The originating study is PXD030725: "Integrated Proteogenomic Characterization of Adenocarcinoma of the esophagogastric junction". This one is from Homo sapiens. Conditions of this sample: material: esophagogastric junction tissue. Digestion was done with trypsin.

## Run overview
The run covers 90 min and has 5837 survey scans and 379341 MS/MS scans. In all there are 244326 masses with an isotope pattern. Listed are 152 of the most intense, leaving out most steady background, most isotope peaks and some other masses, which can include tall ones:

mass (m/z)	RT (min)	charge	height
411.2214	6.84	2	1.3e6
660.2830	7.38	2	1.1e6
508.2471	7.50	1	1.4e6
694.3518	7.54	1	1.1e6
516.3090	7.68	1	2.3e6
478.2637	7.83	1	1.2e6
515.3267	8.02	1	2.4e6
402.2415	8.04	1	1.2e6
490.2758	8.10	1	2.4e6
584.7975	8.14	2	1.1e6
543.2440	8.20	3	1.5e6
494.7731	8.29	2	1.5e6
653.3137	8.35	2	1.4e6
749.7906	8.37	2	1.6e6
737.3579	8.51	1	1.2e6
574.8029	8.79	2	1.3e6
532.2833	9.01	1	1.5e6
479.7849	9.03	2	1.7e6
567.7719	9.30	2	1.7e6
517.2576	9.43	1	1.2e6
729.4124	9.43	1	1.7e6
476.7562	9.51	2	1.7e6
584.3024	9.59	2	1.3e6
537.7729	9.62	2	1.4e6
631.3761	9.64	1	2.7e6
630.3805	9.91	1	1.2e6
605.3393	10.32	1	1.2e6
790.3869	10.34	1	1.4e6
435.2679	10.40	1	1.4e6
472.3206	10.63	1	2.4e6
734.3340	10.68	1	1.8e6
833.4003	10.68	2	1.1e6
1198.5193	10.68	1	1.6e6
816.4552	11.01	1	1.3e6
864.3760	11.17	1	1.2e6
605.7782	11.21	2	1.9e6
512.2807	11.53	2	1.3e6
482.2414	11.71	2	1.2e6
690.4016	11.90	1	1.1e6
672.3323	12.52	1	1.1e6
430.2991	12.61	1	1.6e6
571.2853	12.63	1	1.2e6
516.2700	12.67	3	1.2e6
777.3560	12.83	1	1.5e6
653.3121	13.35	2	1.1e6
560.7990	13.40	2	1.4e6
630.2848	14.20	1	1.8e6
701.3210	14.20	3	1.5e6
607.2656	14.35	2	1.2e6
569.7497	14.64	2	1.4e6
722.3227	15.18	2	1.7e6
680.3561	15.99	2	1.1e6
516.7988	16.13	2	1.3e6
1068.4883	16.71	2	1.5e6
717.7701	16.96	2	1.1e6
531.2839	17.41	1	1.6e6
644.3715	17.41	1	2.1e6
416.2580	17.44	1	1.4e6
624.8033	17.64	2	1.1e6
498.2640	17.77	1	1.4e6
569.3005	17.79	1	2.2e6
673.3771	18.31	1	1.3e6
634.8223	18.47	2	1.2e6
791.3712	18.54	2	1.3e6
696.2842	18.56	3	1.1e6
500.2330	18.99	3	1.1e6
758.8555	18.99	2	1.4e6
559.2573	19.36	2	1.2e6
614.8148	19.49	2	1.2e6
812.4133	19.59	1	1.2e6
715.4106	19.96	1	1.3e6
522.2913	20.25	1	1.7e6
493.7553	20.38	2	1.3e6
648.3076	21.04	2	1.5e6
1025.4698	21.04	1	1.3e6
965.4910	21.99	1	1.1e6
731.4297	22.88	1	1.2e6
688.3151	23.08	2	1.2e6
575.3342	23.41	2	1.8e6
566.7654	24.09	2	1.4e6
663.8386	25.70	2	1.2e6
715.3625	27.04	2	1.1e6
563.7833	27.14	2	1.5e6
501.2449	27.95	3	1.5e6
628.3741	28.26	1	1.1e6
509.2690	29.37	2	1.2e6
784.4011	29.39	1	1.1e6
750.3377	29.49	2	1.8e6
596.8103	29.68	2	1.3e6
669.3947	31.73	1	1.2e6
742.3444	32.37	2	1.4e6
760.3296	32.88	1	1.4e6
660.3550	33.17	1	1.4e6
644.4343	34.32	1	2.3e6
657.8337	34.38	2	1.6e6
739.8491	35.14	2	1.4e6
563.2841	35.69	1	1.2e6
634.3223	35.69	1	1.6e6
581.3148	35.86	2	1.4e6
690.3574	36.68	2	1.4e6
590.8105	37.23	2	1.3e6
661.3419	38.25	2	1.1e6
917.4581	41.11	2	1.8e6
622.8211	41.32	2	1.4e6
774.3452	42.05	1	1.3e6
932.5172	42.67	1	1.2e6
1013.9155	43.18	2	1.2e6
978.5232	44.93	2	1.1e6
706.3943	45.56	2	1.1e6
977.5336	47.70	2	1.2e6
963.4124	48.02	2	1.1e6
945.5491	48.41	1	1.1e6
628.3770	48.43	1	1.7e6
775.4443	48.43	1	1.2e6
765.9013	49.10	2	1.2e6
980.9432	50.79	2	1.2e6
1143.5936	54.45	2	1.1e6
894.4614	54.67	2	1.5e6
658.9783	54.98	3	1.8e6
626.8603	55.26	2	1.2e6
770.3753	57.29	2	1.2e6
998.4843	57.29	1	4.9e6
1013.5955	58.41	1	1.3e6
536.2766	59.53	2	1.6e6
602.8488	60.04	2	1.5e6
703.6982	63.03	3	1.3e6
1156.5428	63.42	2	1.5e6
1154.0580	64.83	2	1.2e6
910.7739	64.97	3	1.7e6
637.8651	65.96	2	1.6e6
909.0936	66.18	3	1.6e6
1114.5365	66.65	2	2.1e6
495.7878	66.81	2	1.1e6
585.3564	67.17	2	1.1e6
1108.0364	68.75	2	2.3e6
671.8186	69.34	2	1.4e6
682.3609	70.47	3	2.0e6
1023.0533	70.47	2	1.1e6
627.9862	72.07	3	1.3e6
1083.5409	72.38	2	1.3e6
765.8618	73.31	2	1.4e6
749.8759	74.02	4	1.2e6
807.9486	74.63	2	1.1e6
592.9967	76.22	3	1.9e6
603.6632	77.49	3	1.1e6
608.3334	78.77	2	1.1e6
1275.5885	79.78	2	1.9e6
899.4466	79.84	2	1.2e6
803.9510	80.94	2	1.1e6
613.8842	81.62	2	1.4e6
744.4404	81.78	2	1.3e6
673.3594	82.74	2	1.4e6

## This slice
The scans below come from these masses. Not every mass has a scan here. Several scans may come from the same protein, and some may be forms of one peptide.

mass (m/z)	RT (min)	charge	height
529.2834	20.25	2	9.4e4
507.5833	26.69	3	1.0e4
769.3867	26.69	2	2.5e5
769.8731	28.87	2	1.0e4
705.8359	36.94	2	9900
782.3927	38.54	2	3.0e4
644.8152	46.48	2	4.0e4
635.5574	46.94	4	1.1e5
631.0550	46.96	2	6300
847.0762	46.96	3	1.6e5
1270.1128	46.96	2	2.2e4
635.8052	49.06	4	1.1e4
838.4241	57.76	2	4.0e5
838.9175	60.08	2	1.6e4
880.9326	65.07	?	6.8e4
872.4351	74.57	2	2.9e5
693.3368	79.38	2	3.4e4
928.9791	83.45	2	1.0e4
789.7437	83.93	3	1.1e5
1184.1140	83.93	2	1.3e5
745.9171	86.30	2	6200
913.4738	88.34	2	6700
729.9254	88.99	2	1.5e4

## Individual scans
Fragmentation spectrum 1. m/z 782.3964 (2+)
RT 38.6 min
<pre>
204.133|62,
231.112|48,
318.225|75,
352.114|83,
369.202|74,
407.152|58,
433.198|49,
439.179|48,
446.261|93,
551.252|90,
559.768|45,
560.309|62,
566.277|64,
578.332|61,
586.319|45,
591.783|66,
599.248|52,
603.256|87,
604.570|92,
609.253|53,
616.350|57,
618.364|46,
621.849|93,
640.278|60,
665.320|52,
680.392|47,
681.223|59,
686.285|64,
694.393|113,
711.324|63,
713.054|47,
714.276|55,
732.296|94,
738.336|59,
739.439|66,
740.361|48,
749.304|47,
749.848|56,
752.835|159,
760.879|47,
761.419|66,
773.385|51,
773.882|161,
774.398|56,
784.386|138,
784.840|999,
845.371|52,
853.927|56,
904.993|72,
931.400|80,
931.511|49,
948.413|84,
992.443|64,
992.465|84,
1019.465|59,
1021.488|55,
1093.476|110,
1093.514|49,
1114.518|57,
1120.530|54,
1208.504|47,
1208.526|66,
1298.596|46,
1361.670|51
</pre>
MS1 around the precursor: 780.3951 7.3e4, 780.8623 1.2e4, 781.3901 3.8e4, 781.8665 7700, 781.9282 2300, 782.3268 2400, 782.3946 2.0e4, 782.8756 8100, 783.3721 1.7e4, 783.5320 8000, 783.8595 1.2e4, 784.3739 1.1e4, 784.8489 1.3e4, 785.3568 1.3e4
Explained peaks: none made
Best candidate: none found

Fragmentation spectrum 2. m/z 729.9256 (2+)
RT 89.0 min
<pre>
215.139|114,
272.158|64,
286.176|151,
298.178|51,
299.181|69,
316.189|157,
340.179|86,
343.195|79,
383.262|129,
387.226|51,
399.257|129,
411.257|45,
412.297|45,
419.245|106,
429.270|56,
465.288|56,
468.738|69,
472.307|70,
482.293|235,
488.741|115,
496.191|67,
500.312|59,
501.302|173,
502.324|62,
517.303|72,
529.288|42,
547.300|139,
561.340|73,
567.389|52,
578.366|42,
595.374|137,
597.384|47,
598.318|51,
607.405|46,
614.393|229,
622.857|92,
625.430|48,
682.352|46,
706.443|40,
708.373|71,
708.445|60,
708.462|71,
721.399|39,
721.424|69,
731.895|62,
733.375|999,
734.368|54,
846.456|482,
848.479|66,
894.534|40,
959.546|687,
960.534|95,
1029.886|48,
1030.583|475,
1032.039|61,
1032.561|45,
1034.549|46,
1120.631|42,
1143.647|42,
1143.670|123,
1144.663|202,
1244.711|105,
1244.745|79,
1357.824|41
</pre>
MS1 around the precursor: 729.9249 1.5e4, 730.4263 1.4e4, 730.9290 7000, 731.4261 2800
Explained peaks:
| m/z | ion |
|---|---|
| 419.245 | y3 |
| 547.300 | y4 |
| 733.375 | y5 |
| 846.456 | y6 |
| 959.546 | y7 |
| 1030.583 | y8 |
| 1143.670 | y9 |
| 1244.711 | y10 |
| 622.857 | y10++ |
| 1357.824 | y11 |
| 215.139 | b2 |
| 316.189 | b3 |
| 429.270 | b4 |
| 500.312 | b5 |
| 529.288 | y4-H2O |
| 298.178 | b3-H2O |
| 411.257 | b4-H2O |
| 482.293 | b5-H2O |
| 595.374 | b6-H2O |
| 708.462 | b7-H2O |
| 894.534 | b8-H2O |
| 721.424 | prec-NH3++ |
| 286.176 | internal-TLA |
| 399.257 | internal-LTLA |
Best candidate: TLTLALIWQLMR (99%)

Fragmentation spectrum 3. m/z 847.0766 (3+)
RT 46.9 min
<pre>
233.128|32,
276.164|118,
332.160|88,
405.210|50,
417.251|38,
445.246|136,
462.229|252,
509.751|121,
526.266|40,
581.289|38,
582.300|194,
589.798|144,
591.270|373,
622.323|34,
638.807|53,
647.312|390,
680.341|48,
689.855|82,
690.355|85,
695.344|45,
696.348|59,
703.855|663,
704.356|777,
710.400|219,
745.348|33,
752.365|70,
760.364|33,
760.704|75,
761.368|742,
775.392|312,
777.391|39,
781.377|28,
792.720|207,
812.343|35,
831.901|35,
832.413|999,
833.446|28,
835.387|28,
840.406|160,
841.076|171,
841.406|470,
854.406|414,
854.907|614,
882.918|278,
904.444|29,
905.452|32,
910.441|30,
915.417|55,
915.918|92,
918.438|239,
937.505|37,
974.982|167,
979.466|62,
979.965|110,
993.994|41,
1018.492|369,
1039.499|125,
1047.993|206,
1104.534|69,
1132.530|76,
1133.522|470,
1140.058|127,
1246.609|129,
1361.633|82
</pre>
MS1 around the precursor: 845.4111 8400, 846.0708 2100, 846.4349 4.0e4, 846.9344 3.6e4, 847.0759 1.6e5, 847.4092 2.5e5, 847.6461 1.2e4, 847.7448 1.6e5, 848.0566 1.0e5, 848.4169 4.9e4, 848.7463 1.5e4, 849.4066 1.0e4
Explained peaks:
| m/z | ion |
|---|---|
| 276.164 | y2 |
| 405.210 | y3 |
| 462.229 | y4 |
| 591.270 | y5 |
| 704.356 | y6 |
| 775.392 | y7 |
| 832.413 | y8 |
| 1018.492 | y9 |
| 509.751 | y9++ |
| 1133.522 | y10 |
| 1246.609 | y11 |
| 1361.633 | y12 |
| 745.348 | y13++ |
| 915.417 | y16++ |
| 979.466 | y17++ |
| 1047.993 | y18++ |
| 1104.534 | y19++ |
| 1140.058 | y20++ |
| 792.720 | y21+++ |
| 332.160 | b3 |
| 445.246 | b4 |
| 582.300 | b5 |
| 710.400 | b6 |
| 589.798 | b10++ |
| 647.312 | b11++ |
| 703.855 | b12++ |
| 761.368 | b13++ |
| 854.406 | b14++ |
| 882.918 | b15++ |
| 918.438 | b16++ |
| 974.982 | b17++ |
| 1039.499 | b18++ |
| 1132.530 | b20++ |
| 581.289 | b10-NH3++ |
| 695.344 | b12-NH3++ |
| 752.365 | b13-H2O++ |
| 233.128 | a2 |
| 417.251 | a4 |
| 841.076 | prec-H2O+++ |
| 841.406 | prec-NH3+++ |
| 854.907 | b14++ iso1 |
| 915.918 | y16++ iso1 |
| 979.965 | y17++ iso1 |
Best candidate: YPALHKPENQDIDWGALEGETR (99%)

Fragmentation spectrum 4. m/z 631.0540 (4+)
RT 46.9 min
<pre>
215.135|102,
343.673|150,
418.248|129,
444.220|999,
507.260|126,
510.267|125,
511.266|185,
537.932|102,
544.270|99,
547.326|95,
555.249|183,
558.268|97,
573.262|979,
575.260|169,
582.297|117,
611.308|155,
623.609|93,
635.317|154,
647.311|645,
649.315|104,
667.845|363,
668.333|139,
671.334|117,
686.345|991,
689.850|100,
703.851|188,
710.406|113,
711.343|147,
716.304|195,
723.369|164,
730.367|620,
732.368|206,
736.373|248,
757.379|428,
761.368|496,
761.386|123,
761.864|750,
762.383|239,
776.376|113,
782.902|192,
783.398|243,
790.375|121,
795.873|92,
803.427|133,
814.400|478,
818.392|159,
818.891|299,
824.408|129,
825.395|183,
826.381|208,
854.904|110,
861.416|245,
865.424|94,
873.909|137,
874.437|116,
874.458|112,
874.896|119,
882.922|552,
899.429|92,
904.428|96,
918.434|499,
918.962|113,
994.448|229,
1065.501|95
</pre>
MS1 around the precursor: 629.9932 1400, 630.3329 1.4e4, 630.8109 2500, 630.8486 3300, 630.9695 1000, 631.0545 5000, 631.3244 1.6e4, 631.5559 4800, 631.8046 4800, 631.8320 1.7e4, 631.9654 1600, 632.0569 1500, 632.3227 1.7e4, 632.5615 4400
Explained peaks:
| m/z | ion |
|---|---|
| 444.220 | y4 |
| 573.262 | y5 |
| 686.345 | y6 |
| 343.673 | y6++ |
| 757.379 | y7 |
| 814.400 | y8 |
| 558.268 | y10++ |
| 582.297 | b5 |
| 710.406 | b6 |
| 647.311 | b11++ |
| 703.851 | b12++ |
| 761.368 | b13++ |
| 882.922 | b15++ |
| 918.434 | b16++ |
| 555.249 | y5-H2O |
| 668.333 | y6-H2O |
| 873.909 | b15-H2O++ |
| 761.864 | b13++ iso1 |
Best candidate: YPALHKPENQDIDWGALEGET(-h2o)R (30%); alternatively YPALHKPENQDIDWGALEGE(-h2o)TR (10%)
The fragments leave the site open.

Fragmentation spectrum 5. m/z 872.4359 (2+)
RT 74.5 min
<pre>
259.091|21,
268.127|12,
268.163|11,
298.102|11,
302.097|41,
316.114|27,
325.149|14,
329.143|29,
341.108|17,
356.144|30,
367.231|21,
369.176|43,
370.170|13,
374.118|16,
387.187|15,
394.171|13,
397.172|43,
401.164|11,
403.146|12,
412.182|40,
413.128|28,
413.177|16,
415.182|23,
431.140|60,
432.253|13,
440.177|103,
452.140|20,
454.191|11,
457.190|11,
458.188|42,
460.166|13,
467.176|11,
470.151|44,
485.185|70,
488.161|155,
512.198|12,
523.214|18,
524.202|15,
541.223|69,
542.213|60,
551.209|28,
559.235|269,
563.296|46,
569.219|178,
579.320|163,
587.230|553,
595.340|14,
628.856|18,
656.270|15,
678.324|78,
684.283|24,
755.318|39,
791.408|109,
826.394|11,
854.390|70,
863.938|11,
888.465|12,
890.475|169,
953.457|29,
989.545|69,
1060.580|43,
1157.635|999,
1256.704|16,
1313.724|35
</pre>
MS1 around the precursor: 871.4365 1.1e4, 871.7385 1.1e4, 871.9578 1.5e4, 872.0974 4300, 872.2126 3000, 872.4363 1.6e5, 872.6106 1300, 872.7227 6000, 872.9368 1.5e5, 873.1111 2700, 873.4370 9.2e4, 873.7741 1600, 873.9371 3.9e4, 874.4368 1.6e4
Explained peaks:
| m/z | ion |
|---|---|
| 432.253 | y4 |
| 563.296 | y5 |
| 678.324 | y6 |
| 791.408 | y7 |
| 890.475 | y8 |
| 989.545 | y9 |
| 1060.580 | y10 |
| 1157.635 | y11 |
| 579.320 | y11++ |
| 1256.704 | y12 |
| 628.856 | y12++ |
| 1313.724 | y13 |
| 302.097 | b3 |
| 431.140 | b4 |
| 488.161 | b5 |
| 587.230 | b6 |
| 684.283 | b7 |
| 755.318 | b8 |
| 854.390 | b9 |
| 953.457 | b10 |
| 413.128 | b4-H2O |
| 470.151 | b5-H2O |
| 569.219 | b6-H2O |
| 403.146 | a4 |
| 460.166 | a5 |
| 559.235 | a6 |
| 826.394 | a9 |
| 259.091 | internal-EE |
| 268.163 | internal-VPA |
| 298.102 | internal-EEG-H2O |
| 316.114 | internal-EEG |
| 367.231 | internal-VPAV |
| 374.118 | internal-DEE |
| 415.182 | internal-EEGV |
| 595.340 | internal-PAVVID |
Best candidate: GDEEGVPAVVIDMSGLR (99%)

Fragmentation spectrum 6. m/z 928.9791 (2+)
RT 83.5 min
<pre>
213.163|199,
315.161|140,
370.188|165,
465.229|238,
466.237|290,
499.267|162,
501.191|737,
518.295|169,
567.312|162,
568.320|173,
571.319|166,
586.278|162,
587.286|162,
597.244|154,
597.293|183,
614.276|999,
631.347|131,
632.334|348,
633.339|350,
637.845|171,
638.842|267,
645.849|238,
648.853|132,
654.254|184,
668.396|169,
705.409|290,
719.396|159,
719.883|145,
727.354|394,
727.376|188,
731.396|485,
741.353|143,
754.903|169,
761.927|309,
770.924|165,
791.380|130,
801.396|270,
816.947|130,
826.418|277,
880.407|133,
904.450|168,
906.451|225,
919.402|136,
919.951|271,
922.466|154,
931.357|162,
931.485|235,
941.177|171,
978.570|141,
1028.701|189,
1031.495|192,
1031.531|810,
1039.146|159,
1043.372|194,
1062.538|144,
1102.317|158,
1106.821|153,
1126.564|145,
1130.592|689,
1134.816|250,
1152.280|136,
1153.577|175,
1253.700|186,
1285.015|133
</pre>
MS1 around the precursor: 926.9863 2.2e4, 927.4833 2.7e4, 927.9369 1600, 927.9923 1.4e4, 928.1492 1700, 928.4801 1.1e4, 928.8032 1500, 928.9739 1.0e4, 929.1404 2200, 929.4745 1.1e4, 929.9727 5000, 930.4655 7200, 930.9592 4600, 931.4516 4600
Explained peaks:
| m/z | ion |
|---|---|
| 518.295 | y4 |
| 632.334 | y5 |
| 731.396 | y6 |
| 1031.531 | y8 |
| 1130.592 | y9 |
| 501.191 | b4 |
| 614.276 | b5 |
| 727.354 | b6 |
| 826.418 | b7 |
| 1126.564 | b9 |
| 597.244 | b5-NH3 |
| 922.466 | b8-H2O |
| 586.278 | a5 |
| 499.267 | internal-VNWV |
Best candidate: (cam)-VNDDIIVNWVNETLR (75%)

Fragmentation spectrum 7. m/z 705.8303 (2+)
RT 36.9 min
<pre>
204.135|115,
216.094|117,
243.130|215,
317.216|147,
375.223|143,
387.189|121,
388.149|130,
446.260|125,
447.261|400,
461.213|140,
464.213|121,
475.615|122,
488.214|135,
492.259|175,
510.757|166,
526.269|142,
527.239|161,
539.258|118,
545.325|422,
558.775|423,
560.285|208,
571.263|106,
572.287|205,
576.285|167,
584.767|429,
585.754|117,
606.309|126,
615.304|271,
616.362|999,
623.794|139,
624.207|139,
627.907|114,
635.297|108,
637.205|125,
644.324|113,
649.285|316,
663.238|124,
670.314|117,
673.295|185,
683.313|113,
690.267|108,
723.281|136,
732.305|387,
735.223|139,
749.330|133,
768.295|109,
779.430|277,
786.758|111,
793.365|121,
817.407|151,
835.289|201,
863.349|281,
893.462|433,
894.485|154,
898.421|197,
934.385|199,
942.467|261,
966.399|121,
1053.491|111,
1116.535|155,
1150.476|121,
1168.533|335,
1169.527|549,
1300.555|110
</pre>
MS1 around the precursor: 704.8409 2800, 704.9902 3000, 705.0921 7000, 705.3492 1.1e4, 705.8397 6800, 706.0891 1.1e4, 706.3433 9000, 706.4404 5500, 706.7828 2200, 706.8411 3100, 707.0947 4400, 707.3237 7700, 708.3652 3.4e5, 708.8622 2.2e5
Explained peaks:
| m/z | ion |
|---|---|
| 204.135 | y2 |
| 317.216 | y3 |
| 446.260 | y4 |
| 545.325 | y5 |
| 616.362 | y6 |
| 779.430 | y7 |
| 893.462 | y8 |
| 1053.491 | y9 |
| 1168.533 | y10 |
| 584.767 | y10++ |
| 649.285 | y11++ |
| 243.130 | b2 |
Best candidate: IEN(deam)C(cam)NYAVELGK (50%); alternatively LEN(deam)C(cam)NYAVELGK (50%)
The I/L forms fit the peaks equally well.

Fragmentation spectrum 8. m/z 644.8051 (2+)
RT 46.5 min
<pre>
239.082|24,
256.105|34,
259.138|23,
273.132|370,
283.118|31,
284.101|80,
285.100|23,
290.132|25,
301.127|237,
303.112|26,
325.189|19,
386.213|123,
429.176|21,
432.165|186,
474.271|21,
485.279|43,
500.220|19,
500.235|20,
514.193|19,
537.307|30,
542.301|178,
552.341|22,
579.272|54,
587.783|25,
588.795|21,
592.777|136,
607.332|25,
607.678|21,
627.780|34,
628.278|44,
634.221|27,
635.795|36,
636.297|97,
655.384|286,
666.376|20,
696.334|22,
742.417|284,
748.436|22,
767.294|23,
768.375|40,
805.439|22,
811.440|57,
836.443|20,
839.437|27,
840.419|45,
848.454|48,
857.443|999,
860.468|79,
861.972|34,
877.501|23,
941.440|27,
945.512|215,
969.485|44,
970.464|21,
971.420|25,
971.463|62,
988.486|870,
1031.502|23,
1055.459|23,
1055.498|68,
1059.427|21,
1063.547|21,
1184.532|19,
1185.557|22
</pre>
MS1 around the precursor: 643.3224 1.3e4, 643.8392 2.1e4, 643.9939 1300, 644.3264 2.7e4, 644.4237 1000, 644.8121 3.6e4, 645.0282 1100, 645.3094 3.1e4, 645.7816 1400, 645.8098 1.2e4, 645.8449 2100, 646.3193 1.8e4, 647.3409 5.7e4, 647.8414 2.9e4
Explained peaks:
| m/z | ion |
|---|---|
| 386.213 | y3 |
| 485.279 | y4 |
| 542.301 | y5 |
| 655.384 | y6 |
| 742.417 | y7 |
| 857.443 | y8 |
| 988.486 | y9 |
| 587.783 | y10++ |
| 301.127 | b2 |
| 432.165 | b3 |
| 634.221 | b5 |
| 839.437 | y8-H2O |
| 840.419 | y8-NH3 |
| 970.464 | y9-H2O |
| 971.463 | y9-NH3 |
| 579.272 | y10-NH3++ |
| 283.118 | b2-H2O |
| 284.101 | b2-NH3 |
| 273.132 | a2 |
| 635.795 | prec-H2O++ |
| 636.297 | prec-NH3++ |
Best candidate: NWMN(deam)SLGVNPR (99%)

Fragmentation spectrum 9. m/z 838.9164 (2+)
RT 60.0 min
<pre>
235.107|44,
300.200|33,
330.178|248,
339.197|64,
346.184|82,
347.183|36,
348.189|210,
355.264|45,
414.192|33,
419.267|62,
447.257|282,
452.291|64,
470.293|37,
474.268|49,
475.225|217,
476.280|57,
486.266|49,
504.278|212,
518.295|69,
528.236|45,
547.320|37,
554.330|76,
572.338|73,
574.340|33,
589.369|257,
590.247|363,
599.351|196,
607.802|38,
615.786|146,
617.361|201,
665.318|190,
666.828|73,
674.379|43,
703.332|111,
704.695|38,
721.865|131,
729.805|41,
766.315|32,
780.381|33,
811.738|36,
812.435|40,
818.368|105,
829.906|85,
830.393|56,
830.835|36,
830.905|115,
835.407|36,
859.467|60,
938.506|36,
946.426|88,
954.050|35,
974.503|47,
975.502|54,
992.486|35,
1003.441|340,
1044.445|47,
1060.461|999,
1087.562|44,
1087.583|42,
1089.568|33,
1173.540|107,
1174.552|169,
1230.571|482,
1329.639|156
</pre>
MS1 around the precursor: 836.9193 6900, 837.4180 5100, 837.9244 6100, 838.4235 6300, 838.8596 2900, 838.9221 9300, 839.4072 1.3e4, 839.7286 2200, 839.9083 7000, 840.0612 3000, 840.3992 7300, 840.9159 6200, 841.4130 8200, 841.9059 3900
Explained peaks:
| m/z | ion |
|---|---|
| 346.184 | y3 |
| 475.225 | y4 |
| 590.247 | y5 |
| 703.332 | y6 |
| 818.368 | y7 |
| 946.426 | y8 |
| 1003.441 | y9 |
| 1060.461 | y10 |
| 1173.540 | y11 |
| 1230.571 | y12 |
| 615.786 | y12++ |
| 1329.639 | y13 |
| 665.318 | y13++ |
| 721.865 | y14++ |
| 235.107 | b2 |
| 348.189 | b3 |
| 447.257 | b4 |
| 504.278 | b5 |
| 617.361 | b6 |
| 674.379 | b7 |
| 859.467 | b9 |
| 974.503 | b10 |
| 1087.583 | b11 |
| 330.178 | b3-H2O |
| 486.266 | b5-H2O |
| 599.351 | b6-H2O |
| 419.267 | a4 |
| 589.369 | a6 |
| 829.906 | prec-H2O++ |
| 830.393 | prec-NH3++ |
| 975.502 | b10 iso1 |
Best candidate: FSLVGIGGQDLN(deam)EGNR (99%)

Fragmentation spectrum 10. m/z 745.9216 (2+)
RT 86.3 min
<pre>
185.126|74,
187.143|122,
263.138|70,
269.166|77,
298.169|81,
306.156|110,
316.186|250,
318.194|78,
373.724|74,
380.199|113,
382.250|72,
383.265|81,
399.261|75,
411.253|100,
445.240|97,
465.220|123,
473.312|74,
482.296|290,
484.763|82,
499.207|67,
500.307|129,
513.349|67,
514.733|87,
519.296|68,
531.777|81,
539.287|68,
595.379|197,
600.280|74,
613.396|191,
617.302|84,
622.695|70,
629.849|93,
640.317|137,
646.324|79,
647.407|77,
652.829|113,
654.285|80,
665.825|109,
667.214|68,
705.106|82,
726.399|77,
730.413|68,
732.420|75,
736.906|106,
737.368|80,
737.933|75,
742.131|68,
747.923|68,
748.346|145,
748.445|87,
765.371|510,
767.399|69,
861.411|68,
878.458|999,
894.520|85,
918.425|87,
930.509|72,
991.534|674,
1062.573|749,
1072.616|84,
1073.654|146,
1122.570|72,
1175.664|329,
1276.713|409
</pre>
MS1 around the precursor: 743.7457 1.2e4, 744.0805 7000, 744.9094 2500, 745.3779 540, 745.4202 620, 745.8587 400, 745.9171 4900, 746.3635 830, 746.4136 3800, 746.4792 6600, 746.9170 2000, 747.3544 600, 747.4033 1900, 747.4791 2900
Relative to scan 2, the neutral mass is about 31.99 Da heavier. Shared peaks include scan 2's b3 and b5. Moved by the same mass: scan 2's y5 to 765.371, y6 to 878.458, y7 to 991.534, y8 to 1062.573, y9 to 1175.664.
Explained peaks:
| m/z | ion |
|---|---|
| 306.156 | y2 |
| 765.371 | y5 |
| 878.458 | y6 |
| 991.534 | y7 |
| 1062.573 | y8 |
| 1175.664 | y9 |
| 1276.713 | y10 |
| 316.186 | b3 |
| 500.307 | b5 |
| 613.396 | b6 |
| 1072.616 | b9 |
| 748.346 | y5-NH3 |
| 629.849 | y10-H2O++ |
| 411.253 | b4-H2O |
| 482.296 | b5-H2O |
| 595.379 | b6-H2O |
| 187.143 | a2 |
| 736.906 | prec-H2O++ |
| 399.261 | internal-LTLA |
Best candidate: TLTLALIW(diox)QLMR (85%)

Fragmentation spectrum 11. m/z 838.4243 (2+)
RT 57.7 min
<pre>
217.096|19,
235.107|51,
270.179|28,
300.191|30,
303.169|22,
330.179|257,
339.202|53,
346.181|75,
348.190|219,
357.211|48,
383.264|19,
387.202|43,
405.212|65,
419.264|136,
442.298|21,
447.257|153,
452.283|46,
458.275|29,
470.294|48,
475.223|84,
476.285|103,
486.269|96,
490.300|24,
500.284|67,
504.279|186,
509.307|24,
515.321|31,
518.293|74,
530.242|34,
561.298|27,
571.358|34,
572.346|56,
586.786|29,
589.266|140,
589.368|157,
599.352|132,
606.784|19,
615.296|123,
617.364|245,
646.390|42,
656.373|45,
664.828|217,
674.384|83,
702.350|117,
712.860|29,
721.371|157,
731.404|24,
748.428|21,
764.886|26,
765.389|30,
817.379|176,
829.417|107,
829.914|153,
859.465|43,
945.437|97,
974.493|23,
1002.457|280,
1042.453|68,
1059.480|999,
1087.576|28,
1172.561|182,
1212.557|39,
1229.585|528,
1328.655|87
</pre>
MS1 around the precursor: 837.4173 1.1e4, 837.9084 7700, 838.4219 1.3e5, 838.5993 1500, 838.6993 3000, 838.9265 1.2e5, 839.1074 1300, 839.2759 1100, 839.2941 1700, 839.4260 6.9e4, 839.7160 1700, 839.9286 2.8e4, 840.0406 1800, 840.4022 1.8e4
Relative to scan 9, this peptide measures about 0.98 Da lighter. The peaks in common include scan 9's b5, b6, b7, b9, b10, b11, y3 and y4. Moved by the same mass: that scan's y5 to 589.266, y6 to 702.350, y7 to 817.379, y8 to 945.437, y9 to 1002.457.
Explained peaks:
| m/z | ion |
|---|---|
| 346.181 | y3 |
| 475.223 | y4 |
| 589.266 | y5 |
| 702.350 | y6 |
| 817.379 | y7 |
| 945.437 | y8 |
| 1002.457 | y9 |
| 1059.480 | y10 |
| 530.242 | y10++ |
| 1172.561 | y11 |
| 586.786 | y11++ |
| 1229.585 | y12 |
| 615.296 | y12++ |
| 1328.655 | y13 |
| 664.828 | y13++ |
| 721.371 | y14++ |
| 764.886 | y15++ |
| 235.107 | b2 |
| 348.190 | b3 |
| 447.257 | b4 |
| 504.279 | b5 |
| 617.364 | b6 |
| 674.384 | b7 |
| 731.404 | b8 |
| 859.465 | b9 |
| 974.493 | b10 |
| 1087.576 | b11 |
| 1042.453 | y10-NH3 |
| 1212.557 | y12-NH3 |
| 606.784 | y12-NH3++ |
| 712.860 | y14-NH3++ |
| 217.096 | b2-H2O |
| 330.179 | b3-H2O |
| 486.269 | b5-H2O |
| 599.352 | b6-H2O |
| 656.373 | b7-H2O |
| 419.264 | a4 |
| 476.285 | a5 |
| 589.368 | a6 |
| 646.390 | a7 |
| 829.417 | prec-H2O++ |
| 829.914 | prec-NH3++ |
| 270.179 | internal-LVG |
| 300.191 | internal-SLV |
| 357.211 | internal-SLVG |
| 383.264 | internal-LVGI |
| 765.389 | y15++ iso1 |
Best candidate: FSLVGIGGQDLNEGNR (99%)

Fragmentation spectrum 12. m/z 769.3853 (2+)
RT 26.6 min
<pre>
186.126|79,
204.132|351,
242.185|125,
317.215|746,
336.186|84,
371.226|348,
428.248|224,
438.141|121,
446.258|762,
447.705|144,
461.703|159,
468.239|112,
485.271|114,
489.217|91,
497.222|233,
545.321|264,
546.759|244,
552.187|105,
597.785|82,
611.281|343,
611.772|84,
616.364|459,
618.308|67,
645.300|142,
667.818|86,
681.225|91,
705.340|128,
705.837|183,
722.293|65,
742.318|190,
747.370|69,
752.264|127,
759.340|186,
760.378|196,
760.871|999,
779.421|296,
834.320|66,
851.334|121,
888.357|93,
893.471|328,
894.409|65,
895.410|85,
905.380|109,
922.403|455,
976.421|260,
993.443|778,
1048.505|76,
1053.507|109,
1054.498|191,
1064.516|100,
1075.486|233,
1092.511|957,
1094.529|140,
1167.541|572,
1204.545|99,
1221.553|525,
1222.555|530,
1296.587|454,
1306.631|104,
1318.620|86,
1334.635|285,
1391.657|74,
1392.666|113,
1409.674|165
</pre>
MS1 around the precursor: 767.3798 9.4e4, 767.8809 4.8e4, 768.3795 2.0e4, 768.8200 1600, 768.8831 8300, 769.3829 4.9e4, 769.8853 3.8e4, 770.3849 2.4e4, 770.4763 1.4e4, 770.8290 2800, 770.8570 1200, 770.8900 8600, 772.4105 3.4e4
Explained peaks:
| m/z | ion |
|---|---|
| 204.132 | y2 |
| 317.215 | y3 |
| 446.258 | y4 |
| 545.321 | y5 |
| 616.364 | y6 |
| 779.421 | y7 |
| 893.471 | y8 |
| 1053.507 | y9 |
| 1167.541 | y10 |
| 1296.587 | y11 |
| 1409.674 | y12 |
| 705.340 | y12++ |
| 242.185 | b2 |
| 371.226 | b3 |
| 485.271 | b4 |
| 645.300 | b5 |
| 759.340 | b6 |
| 922.403 | b7 |
| 461.703 | b7++ |
| 993.443 | b8 |
| 497.222 | b8++ |
| 1092.511 | b9 |
| 546.759 | b9++ |
| 1221.553 | b10 |
| 611.281 | b10++ |
| 1334.635 | b11 |
| 667.818 | b11++ |
| 1391.657 | b12 |
| 428.248 | y4-H2O |
| 468.239 | b4-NH3 |
| 742.318 | b6-NH3 |
| 905.380 | b7-NH3 |
| 976.421 | b8-NH3 |
| 1075.486 | b9-NH3 |
| 1204.545 | b10-NH3 |
| 894.409 | a7 |
| 1064.516 | a9 |
| 1306.631 | a11 |
| 760.378 | prec-H2O++ |
| 760.871 | prec-NH3++ |
| 438.141 | internal-C(cam)NY |
| 552.187 | internal-NC(cam)NY |
| 705.837 | y12++ iso1 |
| 1222.555 | b10 iso1 |
| 1392.666 | b12 iso1 |
Best candidate: KIENC(cam)NYAVELGK (50%); alternatively KLENC(cam)NYAVELGK (50%)
The I/L forms fit the peaks equally well.

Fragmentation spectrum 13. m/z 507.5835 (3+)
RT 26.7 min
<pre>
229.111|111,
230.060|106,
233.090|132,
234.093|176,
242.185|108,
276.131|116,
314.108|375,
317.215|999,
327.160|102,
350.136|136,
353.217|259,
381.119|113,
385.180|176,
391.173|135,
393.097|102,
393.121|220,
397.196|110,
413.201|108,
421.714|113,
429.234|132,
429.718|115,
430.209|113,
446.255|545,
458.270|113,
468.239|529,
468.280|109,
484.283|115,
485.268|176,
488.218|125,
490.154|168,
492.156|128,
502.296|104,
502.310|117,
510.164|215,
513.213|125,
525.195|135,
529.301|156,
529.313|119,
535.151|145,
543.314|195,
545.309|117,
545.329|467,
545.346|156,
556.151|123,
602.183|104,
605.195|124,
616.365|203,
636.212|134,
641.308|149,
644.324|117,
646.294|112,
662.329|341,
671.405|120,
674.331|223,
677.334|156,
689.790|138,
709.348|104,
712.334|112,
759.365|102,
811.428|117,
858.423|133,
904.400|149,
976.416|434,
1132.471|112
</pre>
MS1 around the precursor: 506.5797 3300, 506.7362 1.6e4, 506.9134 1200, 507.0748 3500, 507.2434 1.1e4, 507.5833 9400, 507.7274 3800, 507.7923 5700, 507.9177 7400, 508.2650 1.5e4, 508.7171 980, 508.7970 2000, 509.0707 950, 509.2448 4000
Explained peaks:
| m/z | ion |
|---|---|
| 317.215 | y3 |
| 446.255 | y4 |
| 545.329 | y5 |
| 616.365 | y6 |
| 242.185 | b2 |
| 485.268 | b4 |
| 976.416 | b8 |
| 429.234 | y4-NH3 |
| 858.423 | y8-H2O |
| 429.718 | y8-H2O++ |
| 430.209 | y8-NH3++ |
| 353.217 | b3-H2O |
| 468.239 | b4-NH3 |
| 492.156 | internal-C(cam)N(-nh3)YA |
Best candidate: KIENC(cam)N(-nh3)YAVELGK (45%); alternatively KIEN(-nh3)C(cam)NYAVELGK (15%); alternatively KLEN(-nh3)C(cam)NYAVELGK (15%)

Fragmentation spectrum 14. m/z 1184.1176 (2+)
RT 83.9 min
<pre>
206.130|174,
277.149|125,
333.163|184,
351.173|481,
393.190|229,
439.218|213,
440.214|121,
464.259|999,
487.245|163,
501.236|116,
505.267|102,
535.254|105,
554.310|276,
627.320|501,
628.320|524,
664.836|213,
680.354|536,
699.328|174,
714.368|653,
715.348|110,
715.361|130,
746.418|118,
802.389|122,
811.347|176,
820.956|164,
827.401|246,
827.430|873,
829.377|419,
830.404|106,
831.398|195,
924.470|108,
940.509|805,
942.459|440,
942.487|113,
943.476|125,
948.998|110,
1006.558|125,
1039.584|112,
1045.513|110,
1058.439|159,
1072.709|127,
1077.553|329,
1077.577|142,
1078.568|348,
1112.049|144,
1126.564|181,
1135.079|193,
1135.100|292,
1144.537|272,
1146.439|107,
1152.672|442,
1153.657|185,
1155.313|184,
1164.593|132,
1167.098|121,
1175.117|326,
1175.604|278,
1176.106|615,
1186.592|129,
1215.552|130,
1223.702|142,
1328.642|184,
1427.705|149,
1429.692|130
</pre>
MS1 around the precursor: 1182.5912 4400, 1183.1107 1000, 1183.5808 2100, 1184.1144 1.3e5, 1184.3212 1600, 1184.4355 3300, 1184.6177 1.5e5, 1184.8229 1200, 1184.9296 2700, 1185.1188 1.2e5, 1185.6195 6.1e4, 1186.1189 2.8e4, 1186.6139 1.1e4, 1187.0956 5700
Explained peaks:
| m/z | ion |
|---|---|
| 439.218 | y3 |
| 680.354 | y5 |
| 827.430 | y6 |
| 940.509 | y7 |
| 1039.584 | y8 |
| 1152.672 | y9 |
| 1223.702 | y10 |
| 1077.553 | y18++ |
| 351.173 | b3 |
| 464.259 | b4 |
| 627.320 | b5 |
| 714.368 | b6 |
| 829.377 | b7 |
| 942.459 | b8 |
| 1144.537 | b10 |
| 1215.552 | b11 |
| 1328.642 | b12 |
| 664.836 | b12++ |
| 1427.705 | b13 |
| 943.476 | y16-H2O++ |
| 333.163 | b3-H2O |
| 924.470 | b8-H2O |
| 1175.117 | prec-H2O++ |
| 1175.604 | prec-NH3++ |
| 1176.106 | prec-NH3++ iso1 |
Best candidate: VNHLYSDLSDALVIFQLYEK (99%)

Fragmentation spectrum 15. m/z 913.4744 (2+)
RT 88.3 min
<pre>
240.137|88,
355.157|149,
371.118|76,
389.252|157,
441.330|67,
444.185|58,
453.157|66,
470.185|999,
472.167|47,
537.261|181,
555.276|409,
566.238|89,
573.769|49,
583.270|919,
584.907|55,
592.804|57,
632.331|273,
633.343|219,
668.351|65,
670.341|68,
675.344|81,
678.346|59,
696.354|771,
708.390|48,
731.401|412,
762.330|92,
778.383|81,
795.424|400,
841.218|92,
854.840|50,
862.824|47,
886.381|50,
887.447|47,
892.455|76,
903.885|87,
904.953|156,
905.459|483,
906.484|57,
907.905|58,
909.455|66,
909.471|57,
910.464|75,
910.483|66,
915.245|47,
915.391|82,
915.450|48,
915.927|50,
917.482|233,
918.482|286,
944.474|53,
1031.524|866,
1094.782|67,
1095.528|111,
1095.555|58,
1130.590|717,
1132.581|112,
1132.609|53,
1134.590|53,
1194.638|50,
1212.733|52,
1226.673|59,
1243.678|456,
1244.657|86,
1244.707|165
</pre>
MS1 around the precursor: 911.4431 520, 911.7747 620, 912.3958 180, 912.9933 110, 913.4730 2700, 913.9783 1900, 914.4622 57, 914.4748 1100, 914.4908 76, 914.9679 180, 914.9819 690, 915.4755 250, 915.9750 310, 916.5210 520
Explained peaks:
| m/z | ion |
|---|---|
| 389.252 | y3 |
| 632.331 | y5 |
| 731.401 | y6 |
| 917.482 | y7 |
| 1031.524 | y8 |
| 1130.590 | y9 |
| 1243.678 | y10 |
| 240.137 | b2 |
| 355.157 | b3 |
| 470.185 | b4 |
| 583.270 | b5 |
| 696.354 | b6 |
| 795.424 | b7 |
| 909.471 | b8 |
| 1095.555 | b9 |
| 1226.673 | y10-NH3 |
| 453.157 | b4-NH3 |
| 566.238 | b5-NH3 |
| 678.346 | b6-H2O |
| 892.455 | b8-NH3 |
| 555.276 | a5 |
| 904.953 | prec-NH3++ |
Best candidate: (+26)-VNDDIIVNWVNETLR (90%)

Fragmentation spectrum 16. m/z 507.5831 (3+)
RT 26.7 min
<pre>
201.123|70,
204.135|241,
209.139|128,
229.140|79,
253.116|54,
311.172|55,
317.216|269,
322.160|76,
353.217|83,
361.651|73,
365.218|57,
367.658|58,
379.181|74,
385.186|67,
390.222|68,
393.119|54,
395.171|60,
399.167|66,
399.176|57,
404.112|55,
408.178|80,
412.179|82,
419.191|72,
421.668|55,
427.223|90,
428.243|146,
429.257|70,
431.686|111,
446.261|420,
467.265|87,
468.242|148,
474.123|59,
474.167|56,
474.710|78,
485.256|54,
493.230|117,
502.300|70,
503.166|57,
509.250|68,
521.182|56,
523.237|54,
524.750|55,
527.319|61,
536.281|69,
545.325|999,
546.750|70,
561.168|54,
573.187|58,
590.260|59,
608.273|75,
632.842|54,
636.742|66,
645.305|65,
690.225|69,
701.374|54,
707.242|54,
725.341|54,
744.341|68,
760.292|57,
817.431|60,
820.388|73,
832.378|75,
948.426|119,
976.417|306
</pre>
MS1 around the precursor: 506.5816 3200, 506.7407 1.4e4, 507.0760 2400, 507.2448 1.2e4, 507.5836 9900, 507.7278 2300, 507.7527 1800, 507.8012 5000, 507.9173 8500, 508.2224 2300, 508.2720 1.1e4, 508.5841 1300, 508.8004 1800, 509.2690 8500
Explained peaks:
| m/z | ion |
|---|---|
| 204.135 | y2 |
| 317.216 | y3 |
| 446.261 | y4 |
| 545.325 | y5 |
| 390.222 | y7++ |
| 645.305 | b5 |
| 976.417 | b8 |
| 428.243 | y4-H2O |
| 527.319 | y5-H2O |
| 353.217 | b3-H2O |
| 467.265 | b4-H2O |
| 468.242 | b4-NH3 |
| 948.426 | a8 |
Best candidate: KIENC(cam)N(-nh3)YAVELGK (30%); alternatively KLENC(cam)N(-nh3)YAVELGK (30%); alternatively KIEN(-nh3)C(cam)NYAVELGK (5%)

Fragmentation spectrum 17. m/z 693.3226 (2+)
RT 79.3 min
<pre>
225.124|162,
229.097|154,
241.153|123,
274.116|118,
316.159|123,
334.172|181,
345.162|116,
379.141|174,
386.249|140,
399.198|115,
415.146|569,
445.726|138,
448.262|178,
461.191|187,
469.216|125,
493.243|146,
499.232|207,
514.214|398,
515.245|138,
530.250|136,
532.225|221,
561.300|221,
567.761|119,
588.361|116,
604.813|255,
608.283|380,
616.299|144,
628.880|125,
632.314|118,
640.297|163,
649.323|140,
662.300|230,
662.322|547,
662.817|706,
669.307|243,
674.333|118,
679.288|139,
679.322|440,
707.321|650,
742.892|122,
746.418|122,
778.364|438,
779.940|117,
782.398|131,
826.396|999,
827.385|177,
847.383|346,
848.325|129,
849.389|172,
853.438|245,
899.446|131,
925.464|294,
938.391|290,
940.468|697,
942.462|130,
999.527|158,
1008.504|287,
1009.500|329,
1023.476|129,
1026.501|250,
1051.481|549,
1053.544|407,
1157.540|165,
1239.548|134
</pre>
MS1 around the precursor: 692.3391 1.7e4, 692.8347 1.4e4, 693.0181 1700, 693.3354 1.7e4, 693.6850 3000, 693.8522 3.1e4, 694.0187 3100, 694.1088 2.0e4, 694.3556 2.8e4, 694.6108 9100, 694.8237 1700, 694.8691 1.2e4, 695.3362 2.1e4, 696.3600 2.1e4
Explained peaks: none made
Best candidate: no confident match

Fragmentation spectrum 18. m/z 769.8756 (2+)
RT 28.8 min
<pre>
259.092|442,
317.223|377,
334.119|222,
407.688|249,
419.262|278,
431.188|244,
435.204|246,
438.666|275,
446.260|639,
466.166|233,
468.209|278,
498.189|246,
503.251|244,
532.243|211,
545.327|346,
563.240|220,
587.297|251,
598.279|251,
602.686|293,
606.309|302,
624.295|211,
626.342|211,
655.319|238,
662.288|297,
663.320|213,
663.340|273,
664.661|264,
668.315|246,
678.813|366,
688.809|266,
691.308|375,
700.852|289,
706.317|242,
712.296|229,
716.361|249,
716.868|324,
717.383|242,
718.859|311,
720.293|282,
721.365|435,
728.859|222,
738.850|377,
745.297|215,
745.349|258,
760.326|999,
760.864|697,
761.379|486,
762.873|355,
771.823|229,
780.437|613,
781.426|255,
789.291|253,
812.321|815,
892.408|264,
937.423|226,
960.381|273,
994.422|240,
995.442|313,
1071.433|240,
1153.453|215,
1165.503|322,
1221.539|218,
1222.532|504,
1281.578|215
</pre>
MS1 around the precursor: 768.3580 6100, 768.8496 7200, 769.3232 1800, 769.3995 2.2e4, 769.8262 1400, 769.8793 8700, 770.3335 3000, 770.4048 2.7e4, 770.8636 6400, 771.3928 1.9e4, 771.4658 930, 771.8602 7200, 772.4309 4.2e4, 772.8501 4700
Explained peaks:
| m/z | ion |
|---|---|
| 446.260 | y4 |
| 545.327 | y5 |
| 760.326 | b6 |
| 994.422 | b8 |
| 1222.532 | b10 |
| 668.315 | b11++ |
| 760.864 | prec-H2O++ |
Best candidate: KIENC(cam)N(deam)YAVELGK (30%)

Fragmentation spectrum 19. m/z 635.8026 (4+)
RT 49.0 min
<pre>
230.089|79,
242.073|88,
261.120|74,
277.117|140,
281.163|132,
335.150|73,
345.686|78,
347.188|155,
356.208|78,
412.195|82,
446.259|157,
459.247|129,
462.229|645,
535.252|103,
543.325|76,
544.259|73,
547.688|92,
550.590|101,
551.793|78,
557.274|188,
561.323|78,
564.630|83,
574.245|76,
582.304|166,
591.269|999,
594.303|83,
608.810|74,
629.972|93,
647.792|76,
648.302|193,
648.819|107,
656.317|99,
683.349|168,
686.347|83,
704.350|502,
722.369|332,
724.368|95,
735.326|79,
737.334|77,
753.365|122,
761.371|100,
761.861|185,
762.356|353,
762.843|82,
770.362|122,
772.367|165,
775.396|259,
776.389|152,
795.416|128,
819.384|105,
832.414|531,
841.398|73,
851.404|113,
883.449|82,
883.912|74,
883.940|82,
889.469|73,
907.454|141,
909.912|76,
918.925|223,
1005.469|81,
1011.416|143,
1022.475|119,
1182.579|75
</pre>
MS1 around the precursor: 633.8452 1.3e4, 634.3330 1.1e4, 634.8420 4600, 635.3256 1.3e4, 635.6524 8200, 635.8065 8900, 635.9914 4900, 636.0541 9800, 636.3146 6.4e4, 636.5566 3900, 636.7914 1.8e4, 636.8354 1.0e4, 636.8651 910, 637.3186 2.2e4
Against scan 3, this peptide measures about 0.97 Da heavier. Shared peaks include that scan's b5, y4, y5, y6, y7 and y8. Shifted by that mass, divided by the ion's charge: scan 3's b13++ to 761.861, b16++ to 918.925.
Explained peaks:
| m/z | ion |
|---|---|
| 462.229 | y4 |
| 591.269 | y5 |
| 704.350 | y6 |
| 775.396 | y7 |
| 832.414 | y8 |
| 261.120 | b2 |
| 582.304 | b5 |
| 761.861 | b13++ |
| 918.925 | b16++ |
| 574.245 | y5-NH3 |
| 686.347 | y6-H2O |
| 347.188 | b6-NH3++ |
| 909.912 | b16-H2O++ |
Best candidate: YPALHKPEN(deam)QDIDWGALEGETR (65%); alternatively YPALHKPENQ(deam)DIDWGALEGETR (15%)
The fragments leave the site open.

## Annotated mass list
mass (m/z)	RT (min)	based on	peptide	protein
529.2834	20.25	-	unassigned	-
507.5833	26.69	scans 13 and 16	KIENC(cam)N(-nh3)YAVELGK (only a guess)	LCP1 (or a close relative), if the peptide is right
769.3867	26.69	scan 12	KIENC(cam)NYAVELGK (I or L uncertain)	LCP1 (or a close relative)
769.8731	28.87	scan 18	KIENC(cam)N(deam)YAVELGK (only a guess)	LCP1 (or a close relative), if the peptide is right
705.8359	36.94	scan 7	IEN(deam)C(cam)NYAVELGK (I or L uncertain)	LCP1 (or a close relative)
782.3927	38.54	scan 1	unassigned	-
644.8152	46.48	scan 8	NWMN(deam)SLGVNPR	LCP1
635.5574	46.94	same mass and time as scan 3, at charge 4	YPALHKPENQDIDWGALEGETR	LCP1
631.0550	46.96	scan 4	YPALHKPENQDIDWGALEGET(-h2o)R (only a guess)	LCP1, if the peptide is right
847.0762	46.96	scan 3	YPALHKPENQDIDWGALEGETR	LCP1
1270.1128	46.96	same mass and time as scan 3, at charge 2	YPALHKPENQDIDWGALEGETR	LCP1
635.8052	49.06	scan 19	YPALHKPEN(deam)QDIDWGALEGETR (site uncertain)	LCP1
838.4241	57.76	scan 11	FSLVGIGGQDLNEGNR	LCP1
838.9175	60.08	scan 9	FSLVGIGGQDLN(deam)EGNR	LCP1
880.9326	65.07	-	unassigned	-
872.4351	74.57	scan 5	GDEEGVPAVVIDMSGLR	LCP1
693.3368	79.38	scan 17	unassigned	-
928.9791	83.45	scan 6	(cam)-VNDDIIVNWVNETLR (uncertain)	LCP1, if the peptide is right
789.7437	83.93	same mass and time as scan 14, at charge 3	VNHLYSDLSDALVIFQLYEK	LCP1
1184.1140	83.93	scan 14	VNHLYSDLSDALVIFQLYEK	LCP1
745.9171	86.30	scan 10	TLTLALIW(diox)QLMR	LCP1
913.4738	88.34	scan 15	(+26)-VNDDIIVNWVNETLR	LCP1
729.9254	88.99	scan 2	TLTLALIWQLMR	LCP1

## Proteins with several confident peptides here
- Scans 2, 3, 5, 7, 8, 9, 10, 11, 12, 14, 15 and 19: 9 peptides of Plastin-2 (LCP1, P13796). These scans cover residues 310-326, 374-395, 402-432, 456-468, 473-500 and 516-530 of its 627 residues. 2 of the peptides could also come from a close relative. Scans 4, 6, 13, 16 and 18 may belong here too.